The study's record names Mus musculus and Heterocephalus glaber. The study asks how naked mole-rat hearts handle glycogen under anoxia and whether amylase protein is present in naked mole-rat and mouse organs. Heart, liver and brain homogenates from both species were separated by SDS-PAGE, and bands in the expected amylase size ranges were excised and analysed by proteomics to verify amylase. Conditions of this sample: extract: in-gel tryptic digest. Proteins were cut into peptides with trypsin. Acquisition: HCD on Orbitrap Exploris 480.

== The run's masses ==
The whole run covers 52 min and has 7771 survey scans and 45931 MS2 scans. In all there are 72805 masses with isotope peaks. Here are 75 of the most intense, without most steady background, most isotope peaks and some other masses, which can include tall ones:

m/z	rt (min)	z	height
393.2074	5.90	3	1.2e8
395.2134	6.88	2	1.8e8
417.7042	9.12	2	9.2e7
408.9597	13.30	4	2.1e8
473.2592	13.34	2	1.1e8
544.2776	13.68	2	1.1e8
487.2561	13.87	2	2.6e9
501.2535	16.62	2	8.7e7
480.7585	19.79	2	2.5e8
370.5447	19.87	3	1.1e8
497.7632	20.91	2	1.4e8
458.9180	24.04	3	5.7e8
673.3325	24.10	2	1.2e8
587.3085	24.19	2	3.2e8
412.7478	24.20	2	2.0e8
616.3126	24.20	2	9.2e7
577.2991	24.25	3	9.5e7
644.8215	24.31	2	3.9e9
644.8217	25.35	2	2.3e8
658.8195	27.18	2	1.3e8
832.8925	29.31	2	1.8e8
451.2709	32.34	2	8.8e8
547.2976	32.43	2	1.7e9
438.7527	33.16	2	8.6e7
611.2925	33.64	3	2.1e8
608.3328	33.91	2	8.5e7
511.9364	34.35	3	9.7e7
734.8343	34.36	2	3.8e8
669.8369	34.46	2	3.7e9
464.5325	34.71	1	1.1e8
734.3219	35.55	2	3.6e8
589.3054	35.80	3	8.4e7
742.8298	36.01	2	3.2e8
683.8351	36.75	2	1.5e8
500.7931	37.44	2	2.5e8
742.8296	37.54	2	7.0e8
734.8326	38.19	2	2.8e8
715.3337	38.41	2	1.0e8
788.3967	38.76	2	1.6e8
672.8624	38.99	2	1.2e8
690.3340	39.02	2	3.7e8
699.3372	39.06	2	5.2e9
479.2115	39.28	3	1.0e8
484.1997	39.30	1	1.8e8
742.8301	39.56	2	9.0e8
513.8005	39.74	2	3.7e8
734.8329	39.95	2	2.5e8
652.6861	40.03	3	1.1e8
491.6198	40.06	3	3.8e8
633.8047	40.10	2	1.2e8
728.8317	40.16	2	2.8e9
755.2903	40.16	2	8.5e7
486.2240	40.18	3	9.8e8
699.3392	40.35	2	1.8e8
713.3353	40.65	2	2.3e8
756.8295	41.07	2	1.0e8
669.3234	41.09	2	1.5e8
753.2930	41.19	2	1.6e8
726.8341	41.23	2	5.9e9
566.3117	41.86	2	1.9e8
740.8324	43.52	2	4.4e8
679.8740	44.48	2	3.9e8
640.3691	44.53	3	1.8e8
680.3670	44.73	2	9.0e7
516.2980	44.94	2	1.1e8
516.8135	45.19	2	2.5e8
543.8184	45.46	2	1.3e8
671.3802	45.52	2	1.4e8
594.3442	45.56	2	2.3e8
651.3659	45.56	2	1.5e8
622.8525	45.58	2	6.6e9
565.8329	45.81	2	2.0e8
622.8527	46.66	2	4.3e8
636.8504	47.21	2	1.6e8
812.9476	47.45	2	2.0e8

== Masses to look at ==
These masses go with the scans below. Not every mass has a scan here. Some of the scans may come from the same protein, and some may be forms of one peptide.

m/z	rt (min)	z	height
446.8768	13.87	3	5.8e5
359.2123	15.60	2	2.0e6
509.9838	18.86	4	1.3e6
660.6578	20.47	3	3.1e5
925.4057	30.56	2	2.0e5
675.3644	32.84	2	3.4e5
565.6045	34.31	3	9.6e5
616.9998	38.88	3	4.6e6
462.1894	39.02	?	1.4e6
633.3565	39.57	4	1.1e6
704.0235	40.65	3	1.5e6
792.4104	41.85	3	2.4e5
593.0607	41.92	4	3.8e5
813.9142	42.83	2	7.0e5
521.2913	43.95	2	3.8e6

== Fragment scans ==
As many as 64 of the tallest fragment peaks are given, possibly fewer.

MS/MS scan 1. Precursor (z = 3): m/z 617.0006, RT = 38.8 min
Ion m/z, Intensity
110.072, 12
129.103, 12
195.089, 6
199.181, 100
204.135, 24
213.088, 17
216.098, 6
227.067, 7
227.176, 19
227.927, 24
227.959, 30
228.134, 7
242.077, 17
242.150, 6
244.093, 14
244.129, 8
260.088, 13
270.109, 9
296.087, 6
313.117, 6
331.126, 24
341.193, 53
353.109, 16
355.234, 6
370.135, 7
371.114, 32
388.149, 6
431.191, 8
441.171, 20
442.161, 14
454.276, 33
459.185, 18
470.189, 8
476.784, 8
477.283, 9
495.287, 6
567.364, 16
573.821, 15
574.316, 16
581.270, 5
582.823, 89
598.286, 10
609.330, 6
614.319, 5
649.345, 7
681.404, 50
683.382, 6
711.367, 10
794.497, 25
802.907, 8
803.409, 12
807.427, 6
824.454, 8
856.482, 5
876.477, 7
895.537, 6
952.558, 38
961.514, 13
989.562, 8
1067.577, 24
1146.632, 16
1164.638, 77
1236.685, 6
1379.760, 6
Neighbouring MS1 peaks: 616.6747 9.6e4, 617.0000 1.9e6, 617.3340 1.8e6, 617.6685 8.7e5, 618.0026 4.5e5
Suggested sequence: LIQDSGAPDGTLNIIHGK, 99%
From: Methylmalonate-semialdehyde/malonate-semialdehyde dehydrogenase [acylating], mitochondrial (Aldh6a1, A0AAX6NUR8, Heterocephalus glaber)
What each peak is: 199.181 a2, 582.823 y11 2+, 1164.638 y11, 341.193 y3, 681.404 y6, 952.558 y9, 454.276 y4, 794.497 y7, 204.135 y2, 1067.577 y10, 331.126 int. QDS, 227.176 b2, 213.088 int. PD, 242.077 int. DSG-H2O, 574.316 y11-NH3 2+, 567.364 y5, 1146.632 y11-H2O, 573.821 y11-H2O 2+, 244.093 int. QD, 260.088 int. DSG, 803.409 y16-NH3 2+, 129.103 y1-H2O, 110.072 imm. H, 598.286 int. PDGTLN, 270.109 int. PDG, 477.283 y9 2+ isotope, 476.784 y9 2+, 802.907 y16-H2O 2+, 228.134 int. LN, 388.149 int. QDSG, 355.234 b3, 216.098 int. SGA, 313.117 int. QDS-H2O, 609.330 y12-H2O 2+, 895.537 y8, 195.089 int. HG, 242.150 int. IQ, 614.319 b6

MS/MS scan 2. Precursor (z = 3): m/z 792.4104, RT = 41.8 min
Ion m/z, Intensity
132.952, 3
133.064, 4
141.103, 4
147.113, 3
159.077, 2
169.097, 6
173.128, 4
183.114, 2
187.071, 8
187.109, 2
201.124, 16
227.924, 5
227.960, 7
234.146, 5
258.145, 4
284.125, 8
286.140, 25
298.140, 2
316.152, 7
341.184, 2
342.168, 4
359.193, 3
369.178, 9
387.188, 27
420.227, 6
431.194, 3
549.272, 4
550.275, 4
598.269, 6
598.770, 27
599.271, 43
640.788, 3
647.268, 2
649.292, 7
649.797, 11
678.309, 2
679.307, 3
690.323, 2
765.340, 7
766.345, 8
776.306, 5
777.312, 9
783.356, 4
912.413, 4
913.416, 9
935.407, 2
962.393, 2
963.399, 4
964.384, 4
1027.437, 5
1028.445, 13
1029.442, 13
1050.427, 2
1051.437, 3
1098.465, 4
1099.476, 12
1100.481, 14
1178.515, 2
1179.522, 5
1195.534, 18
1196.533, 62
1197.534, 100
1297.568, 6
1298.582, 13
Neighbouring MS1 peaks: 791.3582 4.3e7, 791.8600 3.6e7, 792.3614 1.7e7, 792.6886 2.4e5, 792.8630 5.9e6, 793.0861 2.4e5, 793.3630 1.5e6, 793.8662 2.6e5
Suggested sequence: none found

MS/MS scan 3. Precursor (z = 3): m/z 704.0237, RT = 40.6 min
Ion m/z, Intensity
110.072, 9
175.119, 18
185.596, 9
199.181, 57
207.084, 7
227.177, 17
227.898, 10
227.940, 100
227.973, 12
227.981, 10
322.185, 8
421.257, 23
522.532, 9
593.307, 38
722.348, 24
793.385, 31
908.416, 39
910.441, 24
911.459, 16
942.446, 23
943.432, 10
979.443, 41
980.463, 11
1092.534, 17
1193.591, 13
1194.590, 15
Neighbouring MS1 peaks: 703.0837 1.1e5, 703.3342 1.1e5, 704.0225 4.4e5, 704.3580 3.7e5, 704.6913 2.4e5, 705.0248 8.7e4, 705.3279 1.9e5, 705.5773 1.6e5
Suggested sequence: LITM[+15.9949]EQGKTLADAEGDVFR, 99%
From: Methylmalonate-semialdehyde/malonate-semialdehyde dehydrogenase [acylating], mitochondrial (Aldh6a1, A0AAX6NUR8, Heterocephalus glaber)
What each peak is: 199.181 a2, 979.443 y9, 908.416 y8, 593.307 y5, 793.385 y7, 910.441 y17-CH4SO 2+, 722.348 y6, 942.446 y17 2+, 421.257 y3, 175.119 y1, 1092.534 y10, 227.177 b2, 1194.590 y11 isotope, 1193.591 y11, 322.185 y2

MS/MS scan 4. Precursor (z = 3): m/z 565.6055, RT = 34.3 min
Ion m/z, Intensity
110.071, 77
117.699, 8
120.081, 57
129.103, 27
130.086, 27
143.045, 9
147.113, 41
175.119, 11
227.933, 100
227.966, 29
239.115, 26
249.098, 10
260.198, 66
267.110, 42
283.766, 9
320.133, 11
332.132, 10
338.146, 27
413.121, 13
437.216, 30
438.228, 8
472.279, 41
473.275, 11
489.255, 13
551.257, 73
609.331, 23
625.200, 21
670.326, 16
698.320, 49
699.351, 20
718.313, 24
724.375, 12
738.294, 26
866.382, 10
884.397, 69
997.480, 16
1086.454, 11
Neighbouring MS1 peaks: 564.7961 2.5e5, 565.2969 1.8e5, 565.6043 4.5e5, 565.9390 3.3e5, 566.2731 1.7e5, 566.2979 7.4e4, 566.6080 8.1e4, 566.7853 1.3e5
Suggested sequence: HEAVNFIC[+57.0215]DHPDIK, 99%
From: Methylmalonate-semialdehyde/malonate-semialdehyde dehydrogenase [acylating], mitochondrial (Aldh6a1, A0AAX6NUR8, Heterocephalus glaber)
What each peak is: 110.071 imm. H, 551.257 b5, 884.397 y7, 260.198 y2, 120.081 imm. F, 698.320 b6, 267.110 b2, 472.279 y4, 147.113 y1, 437.216 b4, 129.103 y1-H2O, 338.146 b3, 130.086 y1-NH3, 239.115 a2, 718.313 b12 2+, 609.331 y5, 670.326 y11-H2O 2+, 997.480 y8, 724.375 y6, 320.133 b3-H2O, 866.382 y7-H2O, 249.098 b2-H2O

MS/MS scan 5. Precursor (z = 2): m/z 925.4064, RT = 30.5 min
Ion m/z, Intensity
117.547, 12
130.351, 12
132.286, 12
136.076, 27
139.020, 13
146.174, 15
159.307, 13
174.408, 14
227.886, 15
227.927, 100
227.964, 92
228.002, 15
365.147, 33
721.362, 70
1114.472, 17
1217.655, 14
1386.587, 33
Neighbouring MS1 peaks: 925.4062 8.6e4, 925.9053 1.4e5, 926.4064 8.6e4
Suggested sequence: NSYVSGQYDDPASYQR, 90%
From: Glucose-6-phosphate 1-dehydrogenase (G6pd, A0AAX6SHE7, Heterocephalus glaber)
What each peak is: 721.362 y6, 365.147 b3, 1386.587 y12, 136.076 imm. Y, 1114.472 y9

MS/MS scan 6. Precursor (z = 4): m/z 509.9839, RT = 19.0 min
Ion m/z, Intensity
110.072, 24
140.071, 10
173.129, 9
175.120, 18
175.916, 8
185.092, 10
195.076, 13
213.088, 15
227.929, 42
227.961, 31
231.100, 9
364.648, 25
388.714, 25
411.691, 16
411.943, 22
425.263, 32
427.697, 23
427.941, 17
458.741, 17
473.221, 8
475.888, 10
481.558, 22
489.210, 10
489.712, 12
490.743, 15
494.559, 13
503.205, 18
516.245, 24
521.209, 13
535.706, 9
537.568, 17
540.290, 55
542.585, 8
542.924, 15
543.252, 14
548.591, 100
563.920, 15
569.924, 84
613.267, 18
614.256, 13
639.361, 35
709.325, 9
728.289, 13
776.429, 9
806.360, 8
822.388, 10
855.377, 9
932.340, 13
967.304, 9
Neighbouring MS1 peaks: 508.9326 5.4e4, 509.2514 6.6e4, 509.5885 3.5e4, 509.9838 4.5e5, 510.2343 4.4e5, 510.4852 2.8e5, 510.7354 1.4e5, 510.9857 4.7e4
Suggested sequence: no reliable match

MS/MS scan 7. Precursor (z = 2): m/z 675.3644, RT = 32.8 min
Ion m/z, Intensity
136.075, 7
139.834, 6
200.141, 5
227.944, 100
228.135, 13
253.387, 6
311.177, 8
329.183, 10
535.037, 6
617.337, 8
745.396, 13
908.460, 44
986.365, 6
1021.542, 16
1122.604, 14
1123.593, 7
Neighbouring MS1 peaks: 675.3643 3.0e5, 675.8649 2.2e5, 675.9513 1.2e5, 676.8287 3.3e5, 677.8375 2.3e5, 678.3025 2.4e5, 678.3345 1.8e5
Suggested sequence: LNTIYQNNLTR, 99%
From: Glutathione reductase (Gsr, A0AAX6PNI8, Heterocephalus glaber)
What each peak is: 908.460 y7, 1021.542 y8, 228.135 b2, 745.396 y6, 329.183 b3, 617.337 y5, 136.075 imm. Y, 200.141 a2

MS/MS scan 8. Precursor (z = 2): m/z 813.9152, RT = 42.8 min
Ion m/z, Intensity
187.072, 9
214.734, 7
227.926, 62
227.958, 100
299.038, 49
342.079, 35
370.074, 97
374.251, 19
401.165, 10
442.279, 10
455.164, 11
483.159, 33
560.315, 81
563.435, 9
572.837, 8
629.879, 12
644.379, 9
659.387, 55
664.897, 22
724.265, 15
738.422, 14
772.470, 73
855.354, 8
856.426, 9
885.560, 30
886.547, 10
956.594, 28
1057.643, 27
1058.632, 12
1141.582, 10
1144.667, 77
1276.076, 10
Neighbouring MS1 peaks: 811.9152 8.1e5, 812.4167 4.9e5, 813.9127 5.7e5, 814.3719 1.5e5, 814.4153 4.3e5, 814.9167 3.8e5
Suggested sequence: C[+47.9847]M[+15.9949]ALSTAILVGEARK, 90%
From: Methylmalonate-semialdehyde/malonate-semialdehyde dehydrogenase [acylating], mitochondrial (Aldh6a1, A0AAX6NUR8, Heterocephalus glaber)
What each peak is: 370.074 b3, 560.315 y5, 1144.667 y11, 772.470 y7, 659.387 y6, 299.038 b2, 342.079 a3, 483.159 b4, 885.560 y8, 956.594 y9, 1057.643 y10, 664.897 y13 2+, 374.251 y3, 724.265 b7-H2O, 738.422 y14 2+, 455.164 a4, 187.072 int. GE, 855.354 b8, 572.837 y11 2+

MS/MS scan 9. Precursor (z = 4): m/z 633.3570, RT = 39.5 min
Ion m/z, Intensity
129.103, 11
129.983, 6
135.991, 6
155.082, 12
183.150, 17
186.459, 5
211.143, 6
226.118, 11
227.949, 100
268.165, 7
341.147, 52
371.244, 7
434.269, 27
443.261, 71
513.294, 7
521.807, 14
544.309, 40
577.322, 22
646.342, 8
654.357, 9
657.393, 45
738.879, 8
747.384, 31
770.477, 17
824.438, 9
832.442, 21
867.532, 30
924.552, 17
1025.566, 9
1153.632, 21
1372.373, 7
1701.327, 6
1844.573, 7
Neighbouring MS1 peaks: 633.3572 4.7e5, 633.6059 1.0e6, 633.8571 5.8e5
Suggested sequence: AKKLQVNAGDQPGADLGPLITPQAK, 90%
From: Methylmalonate-semialdehyde/malonate-semialdehyde dehydrogenase [acylating], mitochondrial (Aldh6a1, A0AAX6NUR8, Heterocephalus glaber)
What each peak is: 443.261 y4, 341.147 int. DQP, 657.393 y6, 544.309 y5, 747.384 b15 2+, 867.532 y8, 434.269 y8 2+, 577.322 b11 2+, 1153.632 b11, 832.442 b17 2+, 924.552 y9, 183.150 int. PL-CO, 770.477 y7, 155.082 int. PG, 129.103 y1-H2O, 226.118 int. QP, 1025.566 b10, 654.357 b13 2+, 738.879 b15-NH3 2+, 268.165 int. LGP, 513.294 b10 2+, 211.143 int. PL

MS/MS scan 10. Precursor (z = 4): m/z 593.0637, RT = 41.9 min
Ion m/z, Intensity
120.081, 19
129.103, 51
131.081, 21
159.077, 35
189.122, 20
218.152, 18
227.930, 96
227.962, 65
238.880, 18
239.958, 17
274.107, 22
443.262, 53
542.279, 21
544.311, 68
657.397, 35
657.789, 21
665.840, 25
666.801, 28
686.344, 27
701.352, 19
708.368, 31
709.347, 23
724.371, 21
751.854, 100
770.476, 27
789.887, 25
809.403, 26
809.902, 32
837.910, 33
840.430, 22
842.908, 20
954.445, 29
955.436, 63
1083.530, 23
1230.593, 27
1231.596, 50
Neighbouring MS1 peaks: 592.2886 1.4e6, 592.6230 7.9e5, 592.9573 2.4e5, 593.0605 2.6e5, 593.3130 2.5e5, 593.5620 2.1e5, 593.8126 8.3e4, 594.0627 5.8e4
Suggested sequence: KLQVNAGDQPGADLGPLITPQAK + a potassium ion in place of a proton (+37.956 Da) (site open), 40%; alternatively anything else, 60%
From: Methylmalonate-semialdehyde/malonate-semialdehyde dehydrogenase [acylating], mitochondrial (Aldh6a1, A0AAX6NUR8, Heterocephalus glaber), if the peptide is right
What each peak is: 751.854 b15 2+, 544.311 y5, 443.262 y4, 129.103 y1-H2O, 657.397 y6, 708.368 y14 2+, 666.801 b13 2+, 770.476 y7, 657.789 b13-H2O 2+, 218.152 y2

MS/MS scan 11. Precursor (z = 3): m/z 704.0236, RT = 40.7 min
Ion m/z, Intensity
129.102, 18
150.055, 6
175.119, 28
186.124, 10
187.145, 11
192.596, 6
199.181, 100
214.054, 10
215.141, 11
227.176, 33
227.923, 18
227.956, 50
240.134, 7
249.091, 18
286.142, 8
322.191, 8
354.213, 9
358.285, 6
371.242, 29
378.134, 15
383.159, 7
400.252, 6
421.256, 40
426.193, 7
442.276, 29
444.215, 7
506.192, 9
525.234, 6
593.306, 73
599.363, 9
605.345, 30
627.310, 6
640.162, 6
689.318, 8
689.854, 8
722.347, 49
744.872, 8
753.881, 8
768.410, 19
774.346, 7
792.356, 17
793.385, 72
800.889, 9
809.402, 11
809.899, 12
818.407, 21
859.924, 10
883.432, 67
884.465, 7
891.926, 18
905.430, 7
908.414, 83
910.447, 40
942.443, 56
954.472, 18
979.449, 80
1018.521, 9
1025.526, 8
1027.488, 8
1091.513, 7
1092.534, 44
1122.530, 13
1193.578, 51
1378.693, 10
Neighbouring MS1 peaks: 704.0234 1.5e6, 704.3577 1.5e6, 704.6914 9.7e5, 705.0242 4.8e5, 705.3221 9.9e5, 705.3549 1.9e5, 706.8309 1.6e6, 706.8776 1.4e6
The same precursor as scan 3 and at about the same time. The peaks in common include that scan's y5, y6, y7, y8, y9, y10, y11 and y17 2+.
Suggested sequence: LITM[+15.9949]EQGKTLADAEGDVFR, 99%
From: Methylmalonate-semialdehyde/malonate-semialdehyde dehydrogenase [acylating], mitochondrial (Aldh6a1, A0AAX6NUR8, Heterocephalus glaber)
What each peak is: 199.181 a2, 908.414 y8, 979.449 y9, 593.306 y5, 793.385 y7, 942.443 y17 2+, 1193.578 y11, 722.347 y6, 1092.534 y10, 421.256 y3, 910.447 y17-CH4SO 2+, 227.176 b2, 175.119 y1, 818.407 y15 2+, 249.091 int. TM[+15.9949], 891.926 y16 2+, 378.134 int. TM[+15.9949]E, 809.899 y15-NH3 2+, 215.141 int. IT, 809.402 y15-H2O 2+, 187.145 int. IT-CO, 1378.693 y13, 859.924 y16-CH4SO 2+, 186.124 int. GK, 506.192 int. TM[+15.9949]EQ, 1018.521 b9, 322.191 y2, 753.881 y14 2+, 689.854 y13 2+, 744.872 y14-H2O 2+

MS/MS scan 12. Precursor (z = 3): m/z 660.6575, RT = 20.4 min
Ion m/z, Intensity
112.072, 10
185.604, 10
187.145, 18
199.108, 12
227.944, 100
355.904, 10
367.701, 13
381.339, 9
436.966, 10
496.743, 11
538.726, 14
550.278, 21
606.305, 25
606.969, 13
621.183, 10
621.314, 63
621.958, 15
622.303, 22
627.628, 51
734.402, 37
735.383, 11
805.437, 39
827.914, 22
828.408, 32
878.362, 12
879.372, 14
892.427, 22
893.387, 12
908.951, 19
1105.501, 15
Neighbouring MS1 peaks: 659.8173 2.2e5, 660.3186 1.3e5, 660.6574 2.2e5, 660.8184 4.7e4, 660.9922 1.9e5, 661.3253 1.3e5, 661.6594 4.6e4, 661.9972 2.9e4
Suggested sequence: VPESTKAEM[+15.9949]DAAIASC[+57.0215]KR, 90%
From: Methylmalonate-semialdehyde/malonate-semialdehyde dehydrogenase [acylating], mitochondrial (Aldh6a1, A0AAX6NUR8, Heterocephalus glaber)
What each peak is: 621.314 y5, 805.437 y7, 734.402 y6, 892.427 y16 2+, 827.914 y15 2+, 550.278 y4, 367.701 y6 2+

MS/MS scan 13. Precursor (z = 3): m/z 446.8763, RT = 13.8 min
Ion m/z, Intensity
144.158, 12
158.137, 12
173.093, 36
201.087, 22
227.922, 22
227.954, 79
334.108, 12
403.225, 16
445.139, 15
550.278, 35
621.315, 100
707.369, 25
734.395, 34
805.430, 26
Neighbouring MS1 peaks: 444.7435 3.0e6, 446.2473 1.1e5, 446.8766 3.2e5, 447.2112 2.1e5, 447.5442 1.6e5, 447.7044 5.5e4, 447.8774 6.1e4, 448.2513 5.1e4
Compared with scan 12, the neutral mass is about 641.34 Da lighter. Recurring here: that scan's y4, y5, y6 and y7.
Suggested sequence: AEM[+15.9949]DAAIASC[+57.0215]KR, 90%
From: Methylmalonate-semialdehyde/malonate-semialdehyde dehydrogenase [acylating], mitochondrial (Aldh6a1, A0AAX6NUR8, Heterocephalus glaber)
What each peak is: 621.315 y5, 173.093 a2, 550.278 y4, 734.395 y6, 805.430 y7, 201.087 b2, 403.225 y7 2+, 445.139 b4-H2O, 334.108 int. M[+15.9949]DA

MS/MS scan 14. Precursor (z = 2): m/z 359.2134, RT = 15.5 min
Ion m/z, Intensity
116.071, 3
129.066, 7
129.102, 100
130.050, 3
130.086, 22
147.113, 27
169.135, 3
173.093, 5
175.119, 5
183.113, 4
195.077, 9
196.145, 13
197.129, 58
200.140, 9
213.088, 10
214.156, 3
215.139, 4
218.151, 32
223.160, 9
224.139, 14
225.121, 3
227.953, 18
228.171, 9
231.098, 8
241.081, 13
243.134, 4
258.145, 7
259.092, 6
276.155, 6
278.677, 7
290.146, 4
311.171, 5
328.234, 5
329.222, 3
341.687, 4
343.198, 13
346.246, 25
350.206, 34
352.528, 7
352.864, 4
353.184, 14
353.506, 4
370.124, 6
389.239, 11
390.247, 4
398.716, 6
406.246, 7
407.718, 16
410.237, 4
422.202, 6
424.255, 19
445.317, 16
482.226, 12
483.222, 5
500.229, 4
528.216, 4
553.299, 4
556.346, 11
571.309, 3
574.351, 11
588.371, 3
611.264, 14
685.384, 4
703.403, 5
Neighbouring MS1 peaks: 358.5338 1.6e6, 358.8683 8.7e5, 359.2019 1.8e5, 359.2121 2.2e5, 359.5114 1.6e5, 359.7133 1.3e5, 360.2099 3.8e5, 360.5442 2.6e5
Suggested sequence: no confident match

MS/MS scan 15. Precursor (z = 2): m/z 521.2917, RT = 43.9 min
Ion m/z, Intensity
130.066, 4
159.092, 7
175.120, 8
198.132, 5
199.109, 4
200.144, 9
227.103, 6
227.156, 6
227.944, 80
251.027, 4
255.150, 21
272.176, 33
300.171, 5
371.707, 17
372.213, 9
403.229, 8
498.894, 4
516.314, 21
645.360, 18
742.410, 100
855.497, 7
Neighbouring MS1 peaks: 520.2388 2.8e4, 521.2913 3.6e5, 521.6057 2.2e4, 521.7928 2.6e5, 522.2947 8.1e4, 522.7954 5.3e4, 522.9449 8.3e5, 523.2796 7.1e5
Suggested sequence: WLPELVER, 99%
From: Methylmalonate-semialdehyde/malonate-semialdehyde dehydrogenase [acylating], mitochondrial (Aldh6a1, A0AAX6NUR8, Heterocephalus glaber)
What each peak is: 742.410 y6, 272.176 a2, 516.314 y4, 645.360 y5, 371.707 y6 2+, 175.120 y1, 403.229 y3, 159.092 imm. W, 855.497 y7, 227.103 int. PE, 300.171 b2, 199.109 int. PE-CO

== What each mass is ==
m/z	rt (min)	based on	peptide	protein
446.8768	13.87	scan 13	AEM[+15.9949]DAAIASC[+57.0215]KR	Aldh6a1
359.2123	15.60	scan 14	no label	-
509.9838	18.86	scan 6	no label	-
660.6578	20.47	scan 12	VPESTKAEM[+15.9949]DAAIASC[+57.0215]KR	Aldh6a1
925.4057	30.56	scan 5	NSYVSGQYDDPASYQR	G6pd
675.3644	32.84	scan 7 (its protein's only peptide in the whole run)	LNTIYQNNLTR	Gsr (rests on one peptide)
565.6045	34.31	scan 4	HEAVNFIC[+57.0215]DHPDIK	Aldh6a1
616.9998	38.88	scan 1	LIQDSGAPDGTLNIIHGK	Aldh6a1
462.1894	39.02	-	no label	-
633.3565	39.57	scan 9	AKKLQVNAGDQPGADLGPLITPQAK	Aldh6a1
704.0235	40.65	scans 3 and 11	LITM[+15.9949]EQGKTLADAEGDVFR	Aldh6a1
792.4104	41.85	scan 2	no label	-
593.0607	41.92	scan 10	KLQVNAGDQPGADLGPLITPQAK and a potassium ion in place of a proton (+37.956 Da), position not fixed by the fragments (only a guess)	Aldh6a1, if the peptide is right
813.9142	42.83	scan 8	C[+47.9847]M[+15.9949]ALSTAILVGEARK	Aldh6a1
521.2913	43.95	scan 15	WLPELVER	Aldh6a1

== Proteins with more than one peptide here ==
- Scans 1, 3, 4, 8, 9, 11, 12, 13 and 15: 8 peptides of Methylmalonate-semialdehyde/malonate-semialdehyde dehydrogenase [acylating], mitochondrial (Aldh6a1, A0AAX6NUR8, Heterocephalus glaber). These scans cover residues 69-86, 120-138, 222-253 and 315-362 of its 533 residues. Scan 10 may belong here too.